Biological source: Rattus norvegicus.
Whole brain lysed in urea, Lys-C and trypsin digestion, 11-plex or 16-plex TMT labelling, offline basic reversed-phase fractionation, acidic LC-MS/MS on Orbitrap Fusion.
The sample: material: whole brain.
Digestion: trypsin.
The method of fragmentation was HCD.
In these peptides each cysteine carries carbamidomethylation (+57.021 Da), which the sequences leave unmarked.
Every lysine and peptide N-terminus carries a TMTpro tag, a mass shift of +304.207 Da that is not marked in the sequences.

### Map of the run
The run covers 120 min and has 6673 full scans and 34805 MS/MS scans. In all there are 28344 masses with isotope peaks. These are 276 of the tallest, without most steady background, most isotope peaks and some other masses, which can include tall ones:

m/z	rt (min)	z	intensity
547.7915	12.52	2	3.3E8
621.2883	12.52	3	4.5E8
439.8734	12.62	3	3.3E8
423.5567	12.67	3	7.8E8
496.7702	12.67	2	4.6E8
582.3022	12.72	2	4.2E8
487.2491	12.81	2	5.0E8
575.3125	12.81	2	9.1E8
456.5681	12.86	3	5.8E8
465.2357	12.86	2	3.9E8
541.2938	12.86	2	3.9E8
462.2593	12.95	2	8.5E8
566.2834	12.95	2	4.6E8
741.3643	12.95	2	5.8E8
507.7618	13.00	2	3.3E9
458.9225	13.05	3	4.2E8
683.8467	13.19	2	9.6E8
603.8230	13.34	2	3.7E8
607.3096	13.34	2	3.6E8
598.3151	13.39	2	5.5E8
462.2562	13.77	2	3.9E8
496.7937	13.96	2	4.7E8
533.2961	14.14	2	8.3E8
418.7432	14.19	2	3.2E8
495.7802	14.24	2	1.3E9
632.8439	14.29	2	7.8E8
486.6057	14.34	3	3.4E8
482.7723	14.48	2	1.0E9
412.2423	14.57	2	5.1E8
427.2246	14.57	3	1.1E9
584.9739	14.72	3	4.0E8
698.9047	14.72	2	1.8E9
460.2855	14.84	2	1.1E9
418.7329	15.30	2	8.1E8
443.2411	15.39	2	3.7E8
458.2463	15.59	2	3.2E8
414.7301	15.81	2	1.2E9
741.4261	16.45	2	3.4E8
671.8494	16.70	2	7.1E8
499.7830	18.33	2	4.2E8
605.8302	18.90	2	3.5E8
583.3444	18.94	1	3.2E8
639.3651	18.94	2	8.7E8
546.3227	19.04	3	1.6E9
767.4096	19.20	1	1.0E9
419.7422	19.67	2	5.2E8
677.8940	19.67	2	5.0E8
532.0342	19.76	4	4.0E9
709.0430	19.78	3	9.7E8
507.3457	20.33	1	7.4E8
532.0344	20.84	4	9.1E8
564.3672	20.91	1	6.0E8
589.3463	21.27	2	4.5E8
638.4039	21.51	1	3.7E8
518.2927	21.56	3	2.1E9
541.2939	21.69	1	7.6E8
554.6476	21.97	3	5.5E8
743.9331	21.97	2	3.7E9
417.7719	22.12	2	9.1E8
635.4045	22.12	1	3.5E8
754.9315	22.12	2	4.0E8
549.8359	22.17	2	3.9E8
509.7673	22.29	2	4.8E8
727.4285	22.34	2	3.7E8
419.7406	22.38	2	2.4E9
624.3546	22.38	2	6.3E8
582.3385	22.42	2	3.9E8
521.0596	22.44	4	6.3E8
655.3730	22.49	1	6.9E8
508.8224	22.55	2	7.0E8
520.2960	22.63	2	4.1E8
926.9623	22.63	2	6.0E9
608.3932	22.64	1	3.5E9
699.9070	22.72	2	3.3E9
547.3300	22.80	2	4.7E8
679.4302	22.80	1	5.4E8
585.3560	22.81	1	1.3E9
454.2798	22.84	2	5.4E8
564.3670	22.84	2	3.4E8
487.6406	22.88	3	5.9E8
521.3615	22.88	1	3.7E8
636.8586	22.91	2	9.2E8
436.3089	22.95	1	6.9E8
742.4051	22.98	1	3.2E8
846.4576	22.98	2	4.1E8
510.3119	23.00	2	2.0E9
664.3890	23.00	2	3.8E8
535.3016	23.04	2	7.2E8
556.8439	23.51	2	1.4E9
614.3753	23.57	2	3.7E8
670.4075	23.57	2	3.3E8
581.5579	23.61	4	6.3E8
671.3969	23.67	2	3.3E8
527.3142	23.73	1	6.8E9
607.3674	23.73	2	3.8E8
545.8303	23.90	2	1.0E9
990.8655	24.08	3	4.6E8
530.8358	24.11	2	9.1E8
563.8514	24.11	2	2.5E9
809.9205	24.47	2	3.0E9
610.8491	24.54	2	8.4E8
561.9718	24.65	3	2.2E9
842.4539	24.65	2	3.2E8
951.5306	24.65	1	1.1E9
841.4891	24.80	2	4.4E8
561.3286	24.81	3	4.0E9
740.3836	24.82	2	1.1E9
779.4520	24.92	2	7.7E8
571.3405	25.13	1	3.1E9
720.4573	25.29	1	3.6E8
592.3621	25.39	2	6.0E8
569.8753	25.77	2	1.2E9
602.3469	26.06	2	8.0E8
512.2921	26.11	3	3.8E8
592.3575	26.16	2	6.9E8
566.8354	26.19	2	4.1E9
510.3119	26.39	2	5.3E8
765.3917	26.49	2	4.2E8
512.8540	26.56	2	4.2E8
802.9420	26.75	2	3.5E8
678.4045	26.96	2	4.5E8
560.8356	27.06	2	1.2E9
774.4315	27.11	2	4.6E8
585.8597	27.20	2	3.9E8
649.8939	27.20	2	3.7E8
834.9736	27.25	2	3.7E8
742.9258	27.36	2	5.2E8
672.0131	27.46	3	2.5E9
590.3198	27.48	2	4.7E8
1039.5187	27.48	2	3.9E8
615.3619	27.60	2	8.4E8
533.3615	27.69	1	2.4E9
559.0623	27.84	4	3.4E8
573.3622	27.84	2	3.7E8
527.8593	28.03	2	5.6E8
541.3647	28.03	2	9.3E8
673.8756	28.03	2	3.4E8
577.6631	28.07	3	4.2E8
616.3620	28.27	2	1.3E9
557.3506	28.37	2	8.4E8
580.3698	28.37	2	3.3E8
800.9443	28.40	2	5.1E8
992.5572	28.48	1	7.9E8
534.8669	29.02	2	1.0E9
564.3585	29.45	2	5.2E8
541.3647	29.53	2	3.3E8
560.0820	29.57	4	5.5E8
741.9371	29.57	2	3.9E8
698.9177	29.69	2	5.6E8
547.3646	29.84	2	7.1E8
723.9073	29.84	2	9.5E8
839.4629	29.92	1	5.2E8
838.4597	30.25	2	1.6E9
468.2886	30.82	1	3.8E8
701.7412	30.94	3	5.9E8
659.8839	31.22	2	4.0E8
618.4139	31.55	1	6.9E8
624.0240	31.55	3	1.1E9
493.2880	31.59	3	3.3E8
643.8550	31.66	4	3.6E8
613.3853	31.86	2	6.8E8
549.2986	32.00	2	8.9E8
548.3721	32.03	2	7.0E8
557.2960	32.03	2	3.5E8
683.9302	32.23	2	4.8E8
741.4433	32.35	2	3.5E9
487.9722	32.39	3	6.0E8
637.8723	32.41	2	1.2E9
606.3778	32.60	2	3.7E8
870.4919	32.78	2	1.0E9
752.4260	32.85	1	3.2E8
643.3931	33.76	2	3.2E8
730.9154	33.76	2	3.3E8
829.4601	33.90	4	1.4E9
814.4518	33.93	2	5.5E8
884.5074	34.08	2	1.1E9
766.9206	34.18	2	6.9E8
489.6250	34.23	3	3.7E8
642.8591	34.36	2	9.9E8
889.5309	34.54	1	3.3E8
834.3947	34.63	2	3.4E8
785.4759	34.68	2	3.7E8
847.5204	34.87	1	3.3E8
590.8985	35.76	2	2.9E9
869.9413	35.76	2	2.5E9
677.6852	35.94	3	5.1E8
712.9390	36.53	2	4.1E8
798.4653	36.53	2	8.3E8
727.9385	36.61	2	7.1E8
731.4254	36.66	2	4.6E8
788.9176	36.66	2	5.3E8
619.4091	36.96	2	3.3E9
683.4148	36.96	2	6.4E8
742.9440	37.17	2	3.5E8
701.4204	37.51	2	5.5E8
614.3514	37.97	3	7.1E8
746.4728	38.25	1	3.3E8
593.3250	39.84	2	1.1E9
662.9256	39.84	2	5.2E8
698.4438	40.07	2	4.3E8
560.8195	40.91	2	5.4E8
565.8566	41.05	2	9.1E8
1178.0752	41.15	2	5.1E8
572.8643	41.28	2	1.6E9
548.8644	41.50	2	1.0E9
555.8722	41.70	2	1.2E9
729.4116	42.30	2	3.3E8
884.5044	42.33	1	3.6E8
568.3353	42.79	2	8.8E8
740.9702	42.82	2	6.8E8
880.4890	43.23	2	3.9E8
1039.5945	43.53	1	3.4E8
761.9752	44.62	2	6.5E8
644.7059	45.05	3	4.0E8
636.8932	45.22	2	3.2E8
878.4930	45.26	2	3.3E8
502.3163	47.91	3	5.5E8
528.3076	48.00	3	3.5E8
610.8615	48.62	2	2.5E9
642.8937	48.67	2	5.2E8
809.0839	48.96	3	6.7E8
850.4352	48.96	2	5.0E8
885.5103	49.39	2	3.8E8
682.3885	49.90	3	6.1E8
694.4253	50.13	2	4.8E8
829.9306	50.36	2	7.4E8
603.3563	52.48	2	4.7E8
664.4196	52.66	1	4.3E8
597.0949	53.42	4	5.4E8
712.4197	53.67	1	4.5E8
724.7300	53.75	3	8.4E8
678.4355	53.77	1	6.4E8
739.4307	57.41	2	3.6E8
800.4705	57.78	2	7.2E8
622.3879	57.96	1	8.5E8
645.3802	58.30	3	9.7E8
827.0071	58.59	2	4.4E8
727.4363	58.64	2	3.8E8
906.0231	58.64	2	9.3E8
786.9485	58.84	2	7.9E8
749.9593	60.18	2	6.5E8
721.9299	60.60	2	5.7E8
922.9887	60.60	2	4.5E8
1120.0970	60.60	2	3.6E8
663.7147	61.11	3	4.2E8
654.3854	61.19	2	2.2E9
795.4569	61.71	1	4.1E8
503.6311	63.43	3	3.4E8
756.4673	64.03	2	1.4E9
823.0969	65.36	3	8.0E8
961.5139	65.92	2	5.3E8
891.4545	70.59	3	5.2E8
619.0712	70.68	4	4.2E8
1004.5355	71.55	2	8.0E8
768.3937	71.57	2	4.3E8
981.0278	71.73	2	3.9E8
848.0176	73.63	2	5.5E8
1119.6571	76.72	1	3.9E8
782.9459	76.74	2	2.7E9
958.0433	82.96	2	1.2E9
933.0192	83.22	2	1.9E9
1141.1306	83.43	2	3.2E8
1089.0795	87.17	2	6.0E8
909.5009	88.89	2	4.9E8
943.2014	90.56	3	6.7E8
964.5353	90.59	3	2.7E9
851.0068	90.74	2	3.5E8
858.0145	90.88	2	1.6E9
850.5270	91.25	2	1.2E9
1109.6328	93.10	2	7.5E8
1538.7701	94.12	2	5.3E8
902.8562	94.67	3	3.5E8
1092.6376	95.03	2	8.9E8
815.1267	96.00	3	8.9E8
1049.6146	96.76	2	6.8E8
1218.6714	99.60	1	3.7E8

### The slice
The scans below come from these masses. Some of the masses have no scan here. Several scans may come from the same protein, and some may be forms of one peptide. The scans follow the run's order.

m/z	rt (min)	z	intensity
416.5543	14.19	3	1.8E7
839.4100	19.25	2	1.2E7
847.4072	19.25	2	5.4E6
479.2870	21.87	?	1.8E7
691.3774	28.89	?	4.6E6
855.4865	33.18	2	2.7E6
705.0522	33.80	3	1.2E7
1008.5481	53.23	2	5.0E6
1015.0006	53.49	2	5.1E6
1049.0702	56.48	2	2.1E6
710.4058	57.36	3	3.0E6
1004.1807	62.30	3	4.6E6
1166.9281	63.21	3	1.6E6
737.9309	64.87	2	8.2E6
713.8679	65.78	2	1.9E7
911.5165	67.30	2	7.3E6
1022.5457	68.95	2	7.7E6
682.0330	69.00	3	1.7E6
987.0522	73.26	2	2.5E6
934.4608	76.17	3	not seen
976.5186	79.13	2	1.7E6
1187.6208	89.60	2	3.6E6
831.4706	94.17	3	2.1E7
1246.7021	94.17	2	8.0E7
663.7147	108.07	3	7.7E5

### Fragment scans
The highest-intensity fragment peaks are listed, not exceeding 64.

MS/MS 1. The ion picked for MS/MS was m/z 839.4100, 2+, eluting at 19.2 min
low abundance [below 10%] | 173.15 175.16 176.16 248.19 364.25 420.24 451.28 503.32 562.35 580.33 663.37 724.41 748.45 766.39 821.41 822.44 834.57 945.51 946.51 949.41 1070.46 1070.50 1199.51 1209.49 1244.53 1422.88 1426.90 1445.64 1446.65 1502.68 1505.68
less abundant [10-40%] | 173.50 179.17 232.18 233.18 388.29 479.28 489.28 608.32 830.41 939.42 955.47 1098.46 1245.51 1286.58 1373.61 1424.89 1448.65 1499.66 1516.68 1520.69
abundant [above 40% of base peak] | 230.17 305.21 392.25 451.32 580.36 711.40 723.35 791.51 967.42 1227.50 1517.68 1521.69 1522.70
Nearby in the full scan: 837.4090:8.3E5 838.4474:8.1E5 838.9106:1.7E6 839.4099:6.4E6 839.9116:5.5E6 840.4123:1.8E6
Candidate: SSEDDEMEK
Confidence in the match: 99%
From: Interactor protein for cytohesin exchange factors 1 (Ipcef1, Q80VL0)
Peaks accounted for: tag ion 305.21, a1 364.25, b1 392.25, a2 451.28, y1 451.32, b2 479.28, y2-H2O 562.35, a3 580.33, y2 580.36, b3 608.32, y3 711.40, b4 723.35, y4-H2O 822.44, precursor-H2O²⁺ 830.41, a6 939.42, b6-H2O 949.41, y5 955.47, b6 967.42, a7 1070.46, y6 1070.50, b7 1098.46, a8 1199.51, b8-H2O 1209.49, b8 1227.50, y8 1286.58

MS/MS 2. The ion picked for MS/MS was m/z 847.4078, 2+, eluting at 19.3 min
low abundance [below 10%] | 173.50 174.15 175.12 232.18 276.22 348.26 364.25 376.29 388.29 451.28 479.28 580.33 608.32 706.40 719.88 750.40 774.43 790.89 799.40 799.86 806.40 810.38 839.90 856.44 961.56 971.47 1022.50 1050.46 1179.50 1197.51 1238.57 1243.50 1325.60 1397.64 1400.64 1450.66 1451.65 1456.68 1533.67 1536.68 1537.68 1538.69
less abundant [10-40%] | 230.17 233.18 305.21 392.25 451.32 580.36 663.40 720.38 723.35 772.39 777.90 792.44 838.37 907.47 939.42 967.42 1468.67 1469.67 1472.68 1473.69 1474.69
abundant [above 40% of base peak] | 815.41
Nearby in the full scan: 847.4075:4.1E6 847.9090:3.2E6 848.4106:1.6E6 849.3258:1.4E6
Compared with scan 1, the neutral mass is about 16.00 Da heavier. The peaks in common include that scan's b1, b2, b3, b4, b6, y1 and y2. Shifted by that mass: scan 1's b8 to 1243.50, y5 to 971.47.
Candidate: SSEDDEM(+15.99)EK
Confidence in the match: 99%
From: Interactor protein for cytohesin exchange factors 1 (Ipcef1, Q80VL0)
Peaks accounted for: tag ion 305.21, a1 364.25, b1 392.25, a2 451.28, y1 451.32, b2 479.28, a3 580.33, y2 580.36, b3 608.32, y3-CH4SO 663.40, b4 723.35, y4-CH4SO 792.44, a5 810.38, precursor-CH4SO²⁺ 815.41, b5 838.37, y4 856.44, y5-CH4SO 907.47, a6 939.42, b6 967.42, y5 971.47, y6-CH4SO 1022.50, b7-CH4SO 1050.46, b8-CH4SO 1179.50, y8-CH4SO 1238.57, b8 1243.50

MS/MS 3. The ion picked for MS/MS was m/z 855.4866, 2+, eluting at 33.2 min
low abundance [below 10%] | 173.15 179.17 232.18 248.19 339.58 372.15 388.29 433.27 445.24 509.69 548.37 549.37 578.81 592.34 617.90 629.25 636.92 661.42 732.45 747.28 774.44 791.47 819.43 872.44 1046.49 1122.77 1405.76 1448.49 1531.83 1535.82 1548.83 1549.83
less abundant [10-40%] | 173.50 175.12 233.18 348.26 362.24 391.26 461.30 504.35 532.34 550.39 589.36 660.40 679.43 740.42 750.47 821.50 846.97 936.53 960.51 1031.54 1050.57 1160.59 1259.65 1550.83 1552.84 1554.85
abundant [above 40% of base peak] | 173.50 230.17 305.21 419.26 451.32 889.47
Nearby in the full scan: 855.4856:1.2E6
Candidate: NLQNDAAEVK
Confidence in the match: 99%
From: Serine/threonine-protein kinase RIO1 (Riok1, A0A0G2K5L3)
Peaks accounted for: tag ion 305.21, internal-NDAA 372.15, a1 391.26, b1 419.26, y1 451.32, a2 504.35, b2 532.34, y2 550.39, b3 660.40, y3-H2O 661.42, y3 679.43, y4-H2O 732.45, y4 750.47, b4 774.44, y5 821.50, precursor-NH3²⁺ 846.97, b5-NH3 872.44, b5 889.47, y6 936.53, b6 960.51, b7 1031.54, y7 1050.57, b8 1160.59, b9 1259.65

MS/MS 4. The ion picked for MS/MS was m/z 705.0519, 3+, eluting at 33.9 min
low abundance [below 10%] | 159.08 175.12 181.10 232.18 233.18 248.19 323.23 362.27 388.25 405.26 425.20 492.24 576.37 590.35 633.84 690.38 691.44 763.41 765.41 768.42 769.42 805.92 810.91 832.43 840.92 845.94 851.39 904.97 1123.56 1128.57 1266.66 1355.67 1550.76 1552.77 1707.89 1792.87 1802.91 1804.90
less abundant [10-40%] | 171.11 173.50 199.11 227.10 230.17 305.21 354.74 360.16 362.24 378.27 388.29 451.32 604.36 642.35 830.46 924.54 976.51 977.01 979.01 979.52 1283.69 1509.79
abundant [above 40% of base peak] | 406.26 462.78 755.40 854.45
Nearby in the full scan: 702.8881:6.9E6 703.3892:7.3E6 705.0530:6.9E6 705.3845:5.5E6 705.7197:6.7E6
Candidate: TPTPEPFDSETRK
Confidence in the match: 99%
From: Nuclear receptor binding protein 2 (Nrbp2, D3ZA69)
Peaks accounted for: internal-PT-CO 171.11, internal-PT-H2O 181.10, internal-PT 199.11, internal-PE 227.10, tag ion 305.21, y3²⁺ 354.74, internal-PFD 360.16, a1 378.27, b1 406.26, internal-PTPE 425.20, y1 451.32, y5²⁺ 462.78, a3 576.37, b3 604.36, y8-NH3²⁺ 633.84, y8²⁺ 642.35, y3-NH3 691.44, y10²⁺ 755.40, y11²⁺ 805.92, b5 830.46, y12-NH3²⁺ 845.94, y12²⁺ 854.45, y5 924.54, y8-NH3 1266.66, y8 1283.69, y10 1509.79, y12 1707.89

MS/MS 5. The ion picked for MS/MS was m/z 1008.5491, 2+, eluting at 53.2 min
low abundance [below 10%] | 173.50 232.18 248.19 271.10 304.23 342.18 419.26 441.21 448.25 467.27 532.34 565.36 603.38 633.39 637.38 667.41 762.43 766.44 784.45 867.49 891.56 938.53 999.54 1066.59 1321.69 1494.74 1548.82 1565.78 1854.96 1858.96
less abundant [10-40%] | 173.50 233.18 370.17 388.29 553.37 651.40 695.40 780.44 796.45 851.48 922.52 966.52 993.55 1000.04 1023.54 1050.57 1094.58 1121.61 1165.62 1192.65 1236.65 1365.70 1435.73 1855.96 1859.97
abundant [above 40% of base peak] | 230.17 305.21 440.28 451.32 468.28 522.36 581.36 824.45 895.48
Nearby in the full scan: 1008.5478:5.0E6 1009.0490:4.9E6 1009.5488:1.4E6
Candidate: YLNEAAGAAAEEAK
Confidence in the match: 99%
From: 5'-3' exoribonuclease 1 (Xrn1, D4ABN8)
Peaks accounted for: tag ion 305.21, a1 440.28, y1 451.32, b1 468.28, y2 522.36, a2 553.37, b2 581.36, y3-H2O 633.39, y3 651.40, a3 667.41, b3 695.40, y4-H2O 762.43, y4 780.44, a4 796.45, b4 824.45, y5 851.48, a5 867.49, b5 895.48, y6 922.52, a6 938.53, b6 966.52, y7 993.55, precursor-H2O²⁺ 999.54, precursor-NH3²⁺ 1000.04, b7 1023.54, y8 1050.57, a8 1066.59, b8 1094.58, y9 1121.61, b9 1165.62, y10 1192.65, b10 1236.65, y11 1321.69, b11 1365.70, y12 1435.73, b12 1494.74, y13 1548.82, b13 1565.78

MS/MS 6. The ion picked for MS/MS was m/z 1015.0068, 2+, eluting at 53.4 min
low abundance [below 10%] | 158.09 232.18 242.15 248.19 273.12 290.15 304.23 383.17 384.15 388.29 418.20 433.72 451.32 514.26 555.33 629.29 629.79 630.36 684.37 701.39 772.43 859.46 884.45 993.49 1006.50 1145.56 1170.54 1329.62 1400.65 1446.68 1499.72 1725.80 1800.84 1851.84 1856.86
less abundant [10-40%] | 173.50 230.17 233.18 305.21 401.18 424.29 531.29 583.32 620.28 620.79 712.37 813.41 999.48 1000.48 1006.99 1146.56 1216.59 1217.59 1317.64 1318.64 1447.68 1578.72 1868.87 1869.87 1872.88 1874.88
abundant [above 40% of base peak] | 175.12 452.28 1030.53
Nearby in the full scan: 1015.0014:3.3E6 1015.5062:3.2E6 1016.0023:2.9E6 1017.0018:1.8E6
Candidate: FMETADGNSAAVLQDR
Confidence in the match: 99%
From: Microtubule-actin cross-linking factor 1 (Macf1, D3ZHV2)
Peaks accounted for: y1-NH3 158.09, y1 175.12, internal-LQ 242.15, y2-NH3 273.12, y2 290.15, tag ion 305.21, y3-NH3 401.18, y3 418.20, a1 424.29, b1 452.28, y4-NH3 514.26, y4 531.29, a2 555.33, b2 583.32, y5 630.36, a3 684.37, y6 701.39, b3 712.37, y7 772.43, b4 813.41, y8 859.46, b5 884.45, b6 999.48, precursor-NH3²⁺ 1006.50, precursor-NH3²⁺+i 1006.99, y10 1030.53, y11 1145.56, b8 1170.54, y12 1216.59, y12+i 1217.59, y13 1317.64, y13+i 1318.64, y14 1446.68

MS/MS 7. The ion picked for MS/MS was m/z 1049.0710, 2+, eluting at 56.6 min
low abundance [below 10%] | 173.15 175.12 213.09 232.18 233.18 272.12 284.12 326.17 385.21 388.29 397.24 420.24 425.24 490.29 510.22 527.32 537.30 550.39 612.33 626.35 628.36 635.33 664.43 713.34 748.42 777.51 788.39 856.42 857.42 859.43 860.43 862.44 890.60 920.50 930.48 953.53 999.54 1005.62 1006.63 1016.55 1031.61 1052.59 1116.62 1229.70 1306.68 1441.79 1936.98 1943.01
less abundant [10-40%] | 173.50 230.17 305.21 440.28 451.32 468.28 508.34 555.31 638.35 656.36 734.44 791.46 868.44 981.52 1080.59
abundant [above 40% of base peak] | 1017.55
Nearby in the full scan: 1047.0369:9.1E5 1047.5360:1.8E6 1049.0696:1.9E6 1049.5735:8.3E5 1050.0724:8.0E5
Candidate: YSTPDLVPEGPEGK
Confidence in the match: 99%
From: Chromodomain-helicase-DNA-binding protein 5 (Chd5, D3ZD32)
Peaks accounted for: internal-PD 213.09, internal-PEG 284.12, tag ion 305.21, internal-PDL 326.17, internal-PDLV 425.24, a1 440.28, y1 451.32, b1 468.28, y2 508.34, internal-PEGPE 510.22, a2 527.32, b2-H2O 537.30, b2 555.31, a3 628.36, b3-H2O 638.35, b3 656.36, y4 734.44, y5 791.46, b5 868.44, y6 920.50, a6 953.53, b6 981.52, y7-H2O 999.54, y7 1017.55, a7 1052.59, b7 1080.59, y8 1116.62, y9 1229.70, b9 1306.68, y11 1441.79

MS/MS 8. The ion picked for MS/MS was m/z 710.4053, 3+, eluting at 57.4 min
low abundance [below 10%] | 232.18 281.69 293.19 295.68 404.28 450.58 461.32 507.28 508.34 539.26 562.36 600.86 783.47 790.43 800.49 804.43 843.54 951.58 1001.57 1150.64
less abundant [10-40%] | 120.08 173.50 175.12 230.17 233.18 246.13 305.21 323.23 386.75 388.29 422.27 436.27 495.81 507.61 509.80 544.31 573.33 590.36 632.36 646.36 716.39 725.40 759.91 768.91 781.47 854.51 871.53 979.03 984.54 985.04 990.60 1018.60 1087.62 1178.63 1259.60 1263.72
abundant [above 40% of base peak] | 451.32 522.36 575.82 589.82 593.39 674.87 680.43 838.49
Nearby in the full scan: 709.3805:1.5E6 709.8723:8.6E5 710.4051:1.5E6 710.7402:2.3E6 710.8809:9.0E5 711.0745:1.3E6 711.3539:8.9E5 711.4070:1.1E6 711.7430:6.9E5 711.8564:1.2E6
Candidate: REPLAFCLGTSAAK
Confidence in the match: 99%
From: Long-chain fatty acid transport protein 1 (Slc27a1, P97849)
Peaks accounted for: immonium F 120.08, b2²⁺ 295.68, tag ion 305.21, b5²⁺ 436.27, y1 451.32, b1 461.32, b6²⁺ 509.80, y2 522.36, a2 562.36, b2-NH3 573.33, b7²⁺ 589.82, b2 590.36, y3 593.39, b8²⁺ 646.36, b9²⁺ 674.87, y4 680.43, b10-H2O²⁺ 716.39, b10²⁺ 725.40, b11-H2O²⁺ 759.91, b11²⁺ 768.91, y5 781.47, b4-NH3 783.47, b4 800.49, b12²⁺ 804.43, y6 838.49, a5 843.54, b5-NH3 854.51, b5 871.53, y7 951.58, a6 990.60, b6-NH3 1001.57, b6 1018.60, a7 1150.64, b7 1178.63

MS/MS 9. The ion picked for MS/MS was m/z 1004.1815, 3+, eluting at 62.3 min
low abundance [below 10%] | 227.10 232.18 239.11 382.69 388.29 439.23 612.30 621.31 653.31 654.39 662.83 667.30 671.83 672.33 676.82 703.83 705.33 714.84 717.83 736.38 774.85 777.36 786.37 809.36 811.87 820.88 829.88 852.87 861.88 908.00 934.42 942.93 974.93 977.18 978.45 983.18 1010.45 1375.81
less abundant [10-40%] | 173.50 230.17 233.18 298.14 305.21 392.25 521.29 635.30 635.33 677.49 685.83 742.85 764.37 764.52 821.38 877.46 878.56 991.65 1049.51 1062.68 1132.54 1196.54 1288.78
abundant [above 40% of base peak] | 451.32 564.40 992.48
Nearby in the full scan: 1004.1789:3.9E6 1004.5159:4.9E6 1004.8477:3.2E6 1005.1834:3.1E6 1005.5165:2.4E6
Candidate: SENELDGM(+15.99)HTGGSSPEALNSLLK
Confidence in the match: 99%
From: Microtubule-actin cross-linking factor 1 (Macf1, D3ZHV2)
Peaks accounted for: internal-PE 227.10, internal-HT 239.11, internal-PEA 298.14, tag ion 305.21, b1 392.25, y1 451.32, b2 521.29, y2 564.40, internal-PEALNS 612.30, b3 635.33, b9²⁺ 667.30, y3 677.49, b10²⁺ 717.83, a4 736.38, b4 764.37, y4 764.52, b12²⁺ 774.85, b13-H2O²⁺ 809.36, b14-H2O²⁺ 852.87, b14²⁺ 861.88, b5 877.46, y5 878.56, y15²⁺ 908.00, b16²⁺ 974.93, y6 991.65, b6 992.48, b17²⁺ 1010.45, b7 1049.51, y7 1062.68, b8-CH4SO 1132.54, b8 1196.54, y9 1288.78, y10 1375.81

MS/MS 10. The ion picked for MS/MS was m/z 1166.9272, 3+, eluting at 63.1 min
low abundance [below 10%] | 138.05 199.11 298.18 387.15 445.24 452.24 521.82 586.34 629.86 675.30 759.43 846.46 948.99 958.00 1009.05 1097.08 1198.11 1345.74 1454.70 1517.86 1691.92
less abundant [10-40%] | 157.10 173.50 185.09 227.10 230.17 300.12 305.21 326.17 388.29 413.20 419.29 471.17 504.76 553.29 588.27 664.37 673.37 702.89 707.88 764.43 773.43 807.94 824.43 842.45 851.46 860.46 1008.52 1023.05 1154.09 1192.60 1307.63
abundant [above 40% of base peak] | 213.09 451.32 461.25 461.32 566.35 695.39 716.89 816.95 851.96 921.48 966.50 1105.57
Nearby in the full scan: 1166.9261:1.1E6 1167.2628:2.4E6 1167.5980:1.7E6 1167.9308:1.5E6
Candidate: RPPSQSLTSSSLSSPDIFDSPSPEEDK
Confidence in the match: 99%
From: SH3 domain-containing kinase-binding protein 1 (Sh3kbp1, Q925Q9)
Peaks accounted for: internal-PS-CO 157.10, internal-PS 185.09, internal-PE-CO 199.11, internal-PD 213.09, internal-PE 227.10, internal-SPD 300.12, tag ion 305.21, internal-PDI 326.17, internal-SSPD 387.15, internal-SPDI 413.20, y1 451.32, y5-H2O²⁺ 452.24, y5²⁺ 461.25, b1 461.32, internal-PEED 471.17, y6²⁺ 504.76, y7²⁺ 553.29, y2 566.35, b8²⁺ 586.34, internal-PDIFD 588.27, b9²⁺ 629.86, b10-H2O²⁺ 664.37, b10²⁺ 673.37, internal-PDIFDS 675.30, y3 695.39, b11-H2O²⁺ 707.88, b11²⁺ 716.89, b12-H2O²⁺ 764.43, b12²⁺ 773.43, b13-H2O²⁺ 807.94, b13²⁺ 816.95, y4 824.43, b14-H2O²⁺ 851.46, b14-H2O²⁺+i 851.96, b14²⁺ 860.46, y5 921.48, b16-NH3²⁺ 958.00, b16²⁺ 966.50, y6 1008.52, b17²⁺ 1023.05, y7 1105.57, b19²⁺ 1154.09, y8 1192.60, y9 1307.63, b10 1345.74, y10 1454.70

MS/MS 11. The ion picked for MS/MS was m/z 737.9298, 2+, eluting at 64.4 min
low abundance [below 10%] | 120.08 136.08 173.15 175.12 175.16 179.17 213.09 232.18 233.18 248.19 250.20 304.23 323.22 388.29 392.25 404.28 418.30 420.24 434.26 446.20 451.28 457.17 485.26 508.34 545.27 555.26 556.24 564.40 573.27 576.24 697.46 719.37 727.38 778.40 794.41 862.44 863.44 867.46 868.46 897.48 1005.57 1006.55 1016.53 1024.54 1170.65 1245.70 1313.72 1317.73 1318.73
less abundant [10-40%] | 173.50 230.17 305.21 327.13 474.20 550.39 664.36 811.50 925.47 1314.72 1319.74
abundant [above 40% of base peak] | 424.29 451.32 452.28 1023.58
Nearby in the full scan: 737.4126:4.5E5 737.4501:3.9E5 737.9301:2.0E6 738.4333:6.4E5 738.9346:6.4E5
Candidate: FPDNFVK
Confidence in the match: 95%
From: SH3 domain-containing kinase-binding protein 1 (Sh3kbp1, Q925Q9) (or a close relative)
Peaks accounted for: immonium F 120.08, internal-PD 213.09, tag ion 305.21, internal-PDN 327.13, a1 424.29, y1 451.32, b1 452.28, internal-PDNF 474.20, y2 550.39, internal-PDNFV 573.27, b3 664.36, y3 697.46, b4 778.40, y4 811.50, a5 897.48, b5 925.47, y6-H2O 1005.57, y6-NH3 1006.55, y6 1023.58, b6 1024.54

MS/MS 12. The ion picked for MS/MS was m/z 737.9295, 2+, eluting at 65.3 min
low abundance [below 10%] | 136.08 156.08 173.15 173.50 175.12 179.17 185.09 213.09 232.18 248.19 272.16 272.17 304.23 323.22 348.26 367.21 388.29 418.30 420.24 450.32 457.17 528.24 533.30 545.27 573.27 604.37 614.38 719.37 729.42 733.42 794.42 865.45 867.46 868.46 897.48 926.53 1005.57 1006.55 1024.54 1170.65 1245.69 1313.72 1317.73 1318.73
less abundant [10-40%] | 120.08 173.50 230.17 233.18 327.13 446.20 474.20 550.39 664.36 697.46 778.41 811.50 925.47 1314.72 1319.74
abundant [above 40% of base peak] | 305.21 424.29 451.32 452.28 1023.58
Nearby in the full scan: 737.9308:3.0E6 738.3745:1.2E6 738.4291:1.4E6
Same precursor as scan 11. The peaks in common include scan 11's b4, b5, b6, y1, y2, y3, y4 and y6.
Candidate: FPDNFVK
Confidence in the match: 99%
From: SH3 domain-containing kinase-binding protein 1 (Sh3kbp1, Q925Q9) (or a close relative)
Peaks accounted for: immonium F 120.08, internal-PD-CO 185.09, internal-PD 213.09, tag ion 305.21, internal-PDN 327.13, a1 424.29, y1 451.32, b1 452.28, internal-PDNF 474.20, y2 550.39, internal-PDNFV 573.27, b3 664.36, y3 697.46, precursor-NH3²⁺ 729.42, b4 778.41, y4 811.50, a5 897.48, b5 925.47, y5 926.53, y6-H2O 1005.57, y6-NH3 1006.55, y6 1023.58, b6 1024.54

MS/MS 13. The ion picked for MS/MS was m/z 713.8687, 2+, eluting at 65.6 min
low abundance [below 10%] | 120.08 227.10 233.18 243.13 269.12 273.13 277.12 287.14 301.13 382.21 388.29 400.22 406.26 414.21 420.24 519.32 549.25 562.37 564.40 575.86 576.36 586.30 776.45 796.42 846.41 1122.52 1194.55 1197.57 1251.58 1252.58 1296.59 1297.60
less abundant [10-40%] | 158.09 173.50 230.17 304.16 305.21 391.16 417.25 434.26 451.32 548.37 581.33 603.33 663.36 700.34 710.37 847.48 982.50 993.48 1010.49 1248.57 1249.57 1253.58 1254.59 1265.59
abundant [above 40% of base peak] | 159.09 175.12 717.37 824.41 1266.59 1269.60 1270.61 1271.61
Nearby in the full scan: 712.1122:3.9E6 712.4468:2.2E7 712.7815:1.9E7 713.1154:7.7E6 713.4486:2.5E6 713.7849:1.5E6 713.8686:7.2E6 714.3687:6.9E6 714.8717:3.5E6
Candidate: EFENWLER
Confidence in the match: 99%
From: Microtubule-actin cross-linking factor 1 (Macf1, D3ZHV2)
Peaks accounted for: immonium F 120.08, y1-NH3 158.09, immonium W 159.09, y1 175.12, internal-LE 243.13, internal-NW-CO 273.13, internal-FE 277.12, y2-NH3 287.14, internal-NW 301.13, y2 304.16, tag ion 305.21, internal-FEN 391.16, y3-NH3 400.22, a1 406.26, internal-NWL 414.21, y3 417.25, b1 434.26, b2 581.33, y4-NH3 586.30, y4 603.33, y5-NH3 700.34, b3 710.37, y5 717.37, a4 796.42, b4 824.41, y6 846.41, a5 982.50, y7 993.48, b5 1010.49

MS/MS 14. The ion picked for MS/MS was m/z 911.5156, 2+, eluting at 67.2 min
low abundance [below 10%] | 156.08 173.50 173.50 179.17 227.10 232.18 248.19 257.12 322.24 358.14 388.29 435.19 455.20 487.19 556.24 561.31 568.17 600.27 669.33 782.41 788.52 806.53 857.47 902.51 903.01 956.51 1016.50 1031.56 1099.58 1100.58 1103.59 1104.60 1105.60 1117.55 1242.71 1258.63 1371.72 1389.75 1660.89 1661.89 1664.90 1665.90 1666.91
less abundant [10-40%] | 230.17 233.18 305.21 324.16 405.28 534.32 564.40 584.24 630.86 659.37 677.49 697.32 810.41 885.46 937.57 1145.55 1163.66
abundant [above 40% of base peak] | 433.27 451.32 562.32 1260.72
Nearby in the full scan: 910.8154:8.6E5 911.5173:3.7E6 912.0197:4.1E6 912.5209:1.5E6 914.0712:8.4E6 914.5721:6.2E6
Candidate: QEPPEMELLK
Confidence in the match: 99%
From: Trafficking protein particle complex subunit 8 (Trappc8, F1M9W9)
Peaks accounted for: internal-EP 227.10, tag ion 305.21, internal-EPP 324.16, internal-PEM 358.14, a1 405.28, b1 433.27, y1 451.32, internal-PPEM 455.20, internal-PEME 487.19, a2 534.32, b2 562.32, y2 564.40, internal-PPEME 584.24, internal-PEMEL 600.27, y8²⁺ 630.86, b3 659.37, y3 677.49, internal-PPEMEL 697.32, y4-H2O 788.52, y4 806.53, a5 857.47, b5 885.46, precursor-H2O²⁺ 902.51, precursor-NH3²⁺ 903.01, y5 937.57, b6 1016.50, a7 1117.55, b7 1145.55, y7 1163.66, y8-H2O 1242.71, b8 1258.63, y8 1260.72, b9 1371.72, y9 1389.75

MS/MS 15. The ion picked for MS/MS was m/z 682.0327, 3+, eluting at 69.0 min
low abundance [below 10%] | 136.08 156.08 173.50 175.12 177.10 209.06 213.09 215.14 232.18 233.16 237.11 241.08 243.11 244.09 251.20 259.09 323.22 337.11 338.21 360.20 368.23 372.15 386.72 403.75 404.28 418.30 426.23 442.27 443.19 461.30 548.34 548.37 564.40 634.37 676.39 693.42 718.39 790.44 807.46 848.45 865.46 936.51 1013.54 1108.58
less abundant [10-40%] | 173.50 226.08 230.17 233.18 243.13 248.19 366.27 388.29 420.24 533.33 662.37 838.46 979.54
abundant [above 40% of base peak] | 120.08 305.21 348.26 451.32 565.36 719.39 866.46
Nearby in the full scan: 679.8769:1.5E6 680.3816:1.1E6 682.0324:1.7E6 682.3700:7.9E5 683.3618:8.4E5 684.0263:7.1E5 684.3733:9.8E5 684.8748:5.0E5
Candidate: DIEGFLEENQNK
Confidence in the match: 99%
From: Microtubule-actin cross-linking factor 1 (Macf1, D3ZHV2)
Peaks accounted for: immonium F 120.08, internal-IE-CO 215.14, internal-EN-H2O 226.08, internal-EE-H2O 241.08, internal-NQ 243.11, internal-IE 243.13, internal-EN 244.09, internal-EE 259.09, tag ion 305.21, internal-ENQ 372.15, b1 420.24, y1 451.32, b2 533.33, y2-NH3 548.34, y2 565.36, a3 634.37, b3 662.37, y3-NH3 676.39, y3 693.42, b4 719.39, y4-NH3 790.44, y4 807.46, a5 838.46, b5-H2O 848.45, b5 866.46, y5 936.51, b6 979.54, b7 1108.58

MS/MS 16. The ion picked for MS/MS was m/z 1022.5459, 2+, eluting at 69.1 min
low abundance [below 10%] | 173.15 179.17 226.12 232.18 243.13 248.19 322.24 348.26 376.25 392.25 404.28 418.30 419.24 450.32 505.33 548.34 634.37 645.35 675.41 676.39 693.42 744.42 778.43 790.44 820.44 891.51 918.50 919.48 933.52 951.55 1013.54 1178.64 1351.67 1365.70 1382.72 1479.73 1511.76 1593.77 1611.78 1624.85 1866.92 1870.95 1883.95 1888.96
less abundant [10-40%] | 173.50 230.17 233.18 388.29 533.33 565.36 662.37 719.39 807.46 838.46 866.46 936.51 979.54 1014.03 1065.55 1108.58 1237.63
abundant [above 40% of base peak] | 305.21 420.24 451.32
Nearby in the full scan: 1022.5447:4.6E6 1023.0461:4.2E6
The same neutral mass as scan 15, at another charge and at about the same time. Recurring here: that scan's b5, b6, b7, y1, y2, y3, y4 and y5.
Candidate: DIEGFLEENQNK
Confidence in the match: 99%
From: Microtubule-actin cross-linking factor 1 (Macf1, D3ZHV2)
Peaks accounted for: internal-IE 243.13, tag ion 305.21, a1 392.25, b1 420.24, y1 451.32, a2 505.33, b2 533.33, y2-NH3 548.34, y2 565.36, a3 634.37, b3 662.37, y3-H2O 675.41, y3-NH3 676.39, y3 693.42, b4 719.39, y4-NH3 790.44, y4 807.46, a5 838.46, b5 866.46, y5-H2O 918.50, y5-NH3 919.48, y5 936.51, a6 951.55, b6 979.54, precursor-H2O²⁺ 1013.54, precursor-NH3²⁺ 1014.03, y6 1065.55, b7 1108.58, y7 1178.64, b8 1237.63, b9 1351.67, y9-NH3 1365.70, y9 1382.72, b10 1479.73, y10 1511.76, b11 1593.77, y11 1624.85

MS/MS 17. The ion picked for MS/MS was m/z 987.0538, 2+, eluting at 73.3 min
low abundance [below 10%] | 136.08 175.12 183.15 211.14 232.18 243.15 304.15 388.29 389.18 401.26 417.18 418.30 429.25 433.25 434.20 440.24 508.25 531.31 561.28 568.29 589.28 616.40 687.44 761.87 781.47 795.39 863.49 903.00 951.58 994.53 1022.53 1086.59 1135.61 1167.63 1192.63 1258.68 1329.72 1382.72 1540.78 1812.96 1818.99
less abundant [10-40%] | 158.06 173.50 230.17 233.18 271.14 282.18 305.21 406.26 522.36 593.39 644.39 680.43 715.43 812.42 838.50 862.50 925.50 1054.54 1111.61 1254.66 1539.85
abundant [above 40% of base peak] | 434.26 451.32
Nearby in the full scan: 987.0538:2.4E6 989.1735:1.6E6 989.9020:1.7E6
Against scan 8, the neutral mass is about 156.10 Da lighter. Recurring here: scan 8's y1, y2, y3, y4, y5, y6 and y7. Moved by the same mass: scan 8's b2 to 434.26 (b1 here), b4 to 644.39 (b3 here), b5 to 715.43 (b4 here), b6 to 862.50 (b5 here), b7 to 1022.53 (b6 here).
Candidate: EPLAFCLGTSAAK
Confidence in the match: 99%
From: Long-chain fatty acid transport protein 1 (Slc27a1, P97849)
Peaks accounted for: internal-PL-CO 183.15, internal-PL 211.14, internal-PLA 282.18, tag ion 305.21, a1 406.26, internal-PLAF 429.25, b1 434.26, y1 451.32, y2 522.36, b2 531.31, internal-PLAFC 589.28, y3 593.39, a3 616.40, b3 644.39, y4 680.43, a4 687.44, b4 715.43, y5 781.47, y6 838.50, b5 862.50, y7 951.58, a6 994.53, b6 1022.53, y8 1111.61, b7 1135.61, b8 1192.63, y9 1258.68, y10 1329.72, y12 1539.85

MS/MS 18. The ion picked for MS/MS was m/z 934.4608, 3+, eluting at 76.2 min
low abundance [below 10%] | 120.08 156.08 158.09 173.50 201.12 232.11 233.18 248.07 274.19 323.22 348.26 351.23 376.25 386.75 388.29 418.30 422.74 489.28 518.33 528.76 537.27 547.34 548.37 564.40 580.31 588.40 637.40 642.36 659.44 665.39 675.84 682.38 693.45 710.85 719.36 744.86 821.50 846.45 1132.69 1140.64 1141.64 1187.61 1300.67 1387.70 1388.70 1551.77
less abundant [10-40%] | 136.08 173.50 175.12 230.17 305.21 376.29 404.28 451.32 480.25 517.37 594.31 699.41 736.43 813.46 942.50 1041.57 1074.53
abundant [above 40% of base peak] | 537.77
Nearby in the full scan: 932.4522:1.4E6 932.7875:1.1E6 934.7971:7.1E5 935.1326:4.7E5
Candidate: VLM(+15.99)EDDDLYSCVVENPISQVR
Confidence in the match: 99%
From: Hepatic and glial cell adhesion molecule (Hepacam, A0A8I6B3X3)
Peaks accounted for: immonium Y 136.08, y1-NH3 158.09, y1 175.12, y2 274.19, tag ion 305.21, a1 376.29, b1 404.28, y4 489.28, b2 517.37, y6-NH3 682.38, y6 699.41, y7 813.46, y8 942.50, y9 1041.57, b7-CH4SO 1074.53, y10 1140.64, y10+i 1141.64, b8-CH4SO 1187.61, y11 1300.67, y12 1387.70, y12+i 1388.70

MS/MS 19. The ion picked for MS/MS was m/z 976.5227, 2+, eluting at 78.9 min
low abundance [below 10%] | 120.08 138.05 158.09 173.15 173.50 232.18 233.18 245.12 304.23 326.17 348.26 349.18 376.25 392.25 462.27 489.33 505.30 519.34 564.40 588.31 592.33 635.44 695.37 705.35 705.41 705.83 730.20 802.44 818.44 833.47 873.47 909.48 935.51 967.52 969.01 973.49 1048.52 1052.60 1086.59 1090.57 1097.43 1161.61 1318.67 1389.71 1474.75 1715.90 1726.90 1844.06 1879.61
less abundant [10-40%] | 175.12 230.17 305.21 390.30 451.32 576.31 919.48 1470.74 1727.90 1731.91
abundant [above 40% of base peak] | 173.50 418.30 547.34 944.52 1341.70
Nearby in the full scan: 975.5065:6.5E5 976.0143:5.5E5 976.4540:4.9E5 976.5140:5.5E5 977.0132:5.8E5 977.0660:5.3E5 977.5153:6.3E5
Candidate: IEPM(+15.99)LETLENLSSR
Confidence in the match: 99%
From: Microtubule-actin cross-linking factor 1 (Macf1, D3ZHV2)
Peaks accounted for: y1-NH3 158.09, y1 175.12, y2-NH3 245.12, tag ion 305.21, y3 349.18, a1 390.30, b1 418.30, y4 462.27, a2 519.34, b2 547.34, y5 576.31, y6 705.35, y7 818.44, y8 919.48, precursor-CH4SO²⁺ 944.52, precursor-H2O²⁺ 967.52, y9 1048.52, y10 1161.61, y12-CH4SO 1341.70, y13-CH4SO 1470.74

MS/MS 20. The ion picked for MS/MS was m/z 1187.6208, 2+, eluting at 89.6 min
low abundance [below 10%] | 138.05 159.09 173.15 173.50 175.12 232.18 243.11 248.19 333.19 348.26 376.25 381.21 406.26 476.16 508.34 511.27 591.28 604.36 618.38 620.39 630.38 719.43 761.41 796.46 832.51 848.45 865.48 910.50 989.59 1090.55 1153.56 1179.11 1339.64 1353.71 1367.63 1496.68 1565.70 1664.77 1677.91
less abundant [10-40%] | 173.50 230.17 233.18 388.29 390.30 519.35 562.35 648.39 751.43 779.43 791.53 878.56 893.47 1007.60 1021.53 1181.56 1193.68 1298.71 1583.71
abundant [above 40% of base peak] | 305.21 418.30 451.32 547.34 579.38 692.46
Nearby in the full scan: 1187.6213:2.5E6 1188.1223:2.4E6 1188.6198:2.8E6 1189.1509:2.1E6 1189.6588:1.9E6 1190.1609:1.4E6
Candidate: LETMNQCWESVLQK
Confidence in the match: 99%
From: Microtubule-actin cross-linking factor 1 (Macf1, D3ZHV2)
Peaks accounted for: immonium W 159.09, internal-NQ 243.11, tag ion 305.21, a1 390.30, b1 418.30, y1 451.32, internal-CWE 476.16, a2 519.35, b2 547.34, y2-NH3 562.35, y2 579.38, a3 620.39, b3-H2O 630.38, b3 648.39, y3 692.46, a4 751.43, b4-H2O 761.41, b4 779.43, y4 791.53, a5 865.48, y5 878.56, b5 893.47, y6-H2O 989.59, y6 1007.60, b6 1021.53, a7 1153.56, precursor-NH3²⁺ 1179.11, b7 1181.56, y7 1193.68, a8 1339.64, y8 1353.71, b8 1367.63, b9 1496.68, b10-H2O 1565.70, b10 1583.71, b11-H2O 1664.77

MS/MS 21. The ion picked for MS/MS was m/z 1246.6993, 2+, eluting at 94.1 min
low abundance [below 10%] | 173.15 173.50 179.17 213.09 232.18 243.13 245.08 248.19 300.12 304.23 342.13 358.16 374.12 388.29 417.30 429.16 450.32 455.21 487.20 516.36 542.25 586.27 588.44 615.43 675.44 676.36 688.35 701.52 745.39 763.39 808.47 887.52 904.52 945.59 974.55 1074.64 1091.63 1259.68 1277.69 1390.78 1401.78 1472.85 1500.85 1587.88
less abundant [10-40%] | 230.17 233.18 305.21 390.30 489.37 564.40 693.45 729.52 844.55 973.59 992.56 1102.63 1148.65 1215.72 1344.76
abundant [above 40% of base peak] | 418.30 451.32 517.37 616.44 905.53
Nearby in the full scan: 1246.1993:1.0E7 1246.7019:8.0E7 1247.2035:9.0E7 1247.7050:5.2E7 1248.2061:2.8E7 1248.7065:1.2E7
Candidate: LVVLDEELEGVSPDELK
Confidence in the match: 99%
From: Glia maturation factor beta (Gmfb, Q63228)
Peaks accounted for: internal-PD 213.09, internal-EL 243.13, internal-DE 245.08, internal-SPD 300.12, tag ion 305.21, internal-PDE 342.13, internal-LDE 358.16, internal-DEE 374.12, a1 390.30, b1 418.30, internal-SPDE 429.16, y1 451.32, internal-PDEL 455.21, internal-LDEE 487.20, a2 489.37, b2 517.37, y2 564.40, a3 588.44, b3 616.44, y3-H2O 675.44, y3 693.45, a4 701.52, b4 729.52, y4 808.47, b5 844.55, y5-H2O 887.52, y5 905.53, a6 945.59, b6 973.59, y6-H2O 974.55, y6 992.56, a7 1074.64, y7 1091.63, b7 1102.63, y8 1148.65, b8 1215.72, y9-H2O 1259.68, y9 1277.69, b9 1344.76, y10 1390.78, b10 1401.78, a11 1472.85, b11 1500.85, b12 1587.88

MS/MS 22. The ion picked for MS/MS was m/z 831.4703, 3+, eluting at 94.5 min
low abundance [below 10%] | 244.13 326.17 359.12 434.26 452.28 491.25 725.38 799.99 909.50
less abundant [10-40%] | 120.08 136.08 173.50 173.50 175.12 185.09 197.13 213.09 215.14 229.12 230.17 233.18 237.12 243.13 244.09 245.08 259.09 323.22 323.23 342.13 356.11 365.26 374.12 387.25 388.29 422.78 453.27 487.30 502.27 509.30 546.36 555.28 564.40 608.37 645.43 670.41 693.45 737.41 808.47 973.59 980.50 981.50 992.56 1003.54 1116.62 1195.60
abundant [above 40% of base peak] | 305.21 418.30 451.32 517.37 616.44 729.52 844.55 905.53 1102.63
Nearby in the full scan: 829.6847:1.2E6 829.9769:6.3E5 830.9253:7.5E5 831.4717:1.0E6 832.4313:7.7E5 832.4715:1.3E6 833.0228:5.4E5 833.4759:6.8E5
The same neutral mass as scan 21, at another charge and at about the same time. Recurring here: that scan's b6, b7, y1, y2, y3, y4, y5 and y6.
Candidate: LVVLDEELEGVSPDELK
Confidence in the match: 99%
From: Glia maturation factor beta (Gmfb, Q63228)
Peaks accounted for: internal-SP 185.09, internal-PD 213.09, internal-EL-CO 215.14, internal-LD 229.12, internal-EL 243.13, internal-GVS 244.13, internal-DE 245.08, internal-EE 259.09, tag ion 305.21, internal-PDE 342.13, internal-DEE-H2O 356.11, internal-DEE 374.12, b1 418.30, y1 451.32, y5²⁺ 453.27, b2 517.37, y2 564.40, b3 616.44, y3 693.45, b4 729.52, y4 808.47, b5 844.55, y5 905.53, b6 973.59, y6 992.56, b7 1102.63

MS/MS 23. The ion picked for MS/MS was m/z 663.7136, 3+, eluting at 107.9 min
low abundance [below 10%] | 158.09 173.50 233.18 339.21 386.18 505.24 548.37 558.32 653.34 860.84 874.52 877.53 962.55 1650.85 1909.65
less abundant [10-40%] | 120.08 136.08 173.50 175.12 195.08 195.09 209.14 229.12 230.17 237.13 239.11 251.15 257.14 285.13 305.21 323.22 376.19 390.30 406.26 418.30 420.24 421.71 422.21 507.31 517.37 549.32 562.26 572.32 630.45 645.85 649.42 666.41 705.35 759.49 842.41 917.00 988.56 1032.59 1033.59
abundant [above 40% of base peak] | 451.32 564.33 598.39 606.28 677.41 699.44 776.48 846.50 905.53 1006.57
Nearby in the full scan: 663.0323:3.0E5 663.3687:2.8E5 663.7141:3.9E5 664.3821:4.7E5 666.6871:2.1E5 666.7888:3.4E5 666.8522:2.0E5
Candidate: TTGIVETHFTFK
Confidence in the match: 99%
From: Guanine nucleotide-binding protein G(o) subunit alpha (Gnao1, P59215) (or a close relative)
Peaks accounted for: immonium F 120.08, internal-VE 229.12, internal-TH 239.11, internal-HF-CO 257.14, internal-HF 285.13, tag ion 305.21, internal-THF 386.18, b1 406.26, y1 451.32, b2 507.31, b3 564.33, b8²⁺ 572.32, y2 598.39, b9²⁺ 645.85, a4 649.42, b4 677.41, y3 699.44, b5 776.48, y4 846.50, a6 877.53, b6 905.53, b7-H2O 988.56, b7 1006.57

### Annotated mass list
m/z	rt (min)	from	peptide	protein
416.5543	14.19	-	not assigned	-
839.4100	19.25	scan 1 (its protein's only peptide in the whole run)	SSEDDEMEK	Ipcef1 (rests on one peptide)
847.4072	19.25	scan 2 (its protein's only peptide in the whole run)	SSEDDEM(+15.99)EK	Ipcef1 (rests on one peptide)
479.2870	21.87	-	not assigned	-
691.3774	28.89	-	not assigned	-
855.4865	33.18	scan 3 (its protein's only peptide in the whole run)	NLQNDAAEVK	Riok1 (rests on one peptide)
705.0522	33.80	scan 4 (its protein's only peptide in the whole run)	TPTPEPFDSETRK	Nrbp2 (rests on one peptide)
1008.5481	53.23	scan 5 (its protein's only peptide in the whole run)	YLNEAAGAAAEEAK	Xrn1 (rests on one peptide)
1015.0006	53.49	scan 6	FMETADGNSAAVLQDR	Macf1
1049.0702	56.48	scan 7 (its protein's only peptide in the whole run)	YSTPDLVPEGPEGK	Chd5 (rests on one peptide)
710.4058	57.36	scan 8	REPLAFCLGTSAAK	Slc27a1
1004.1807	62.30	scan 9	SENELDGM(+15.99)HTGGSSPEALNSLLK	Macf1
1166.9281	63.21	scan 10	RPPSQSLTSSSLSSPDIFDSPSPEEDK	Sh3kbp1
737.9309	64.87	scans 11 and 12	FPDNFVK	Sh3kbp1 (or a close relative)
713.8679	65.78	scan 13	EFENWLER	Macf1
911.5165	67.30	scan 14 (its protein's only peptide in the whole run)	QEPPEMELLK	Trappc8 (rests on one peptide)
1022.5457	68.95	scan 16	DIEGFLEENQNK	Macf1
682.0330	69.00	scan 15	DIEGFLEENQNK	Macf1
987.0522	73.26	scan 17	EPLAFCLGTSAAK	Slc27a1
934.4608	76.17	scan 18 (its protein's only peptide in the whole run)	VLM(+15.99)EDDDLYSCVVENPISQVR	Hepacam (rests on one peptide)
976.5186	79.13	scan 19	IEPM(+15.99)LETLENLSSR	Macf1
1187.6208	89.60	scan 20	LETMNQCWESVLQK	Macf1
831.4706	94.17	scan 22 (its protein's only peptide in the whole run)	LVVLDEELEGVSPDELK	Gmfb (rests on one peptide)
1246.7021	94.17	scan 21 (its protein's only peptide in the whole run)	LVVLDEELEGVSPDELK	Gmfb (rests on one peptide)
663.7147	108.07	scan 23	TTGIVETHFTFK	Gnao1 (or a close relative)

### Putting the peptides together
- Scans 6, 9, 13, 15, 16, 19 and 20: 6 peptides of Microtubule-actin cross-linking factor 1 (Macf1, D3ZHV2). These scans cover residues 1612-1623, 1826-1856, 2112-2127, 3942-3955 and 4348-4361 of its 5430 residues.
- Scans 8 and 17: 2 peptides of Long-chain fatty acid transport protein 1 (Slc27a1, P97849). These scans cover residues 164-177 of its 646 residues.
- Scans 10, 11 and 12: 2 peptides of SH3 domain-containing kinase-binding protein 1 (Sh3kbp1, Q925Q9). These scans cover residues 362-368 and 534-560 of its 709 residues. 1 of the peptides could also come from a close relative.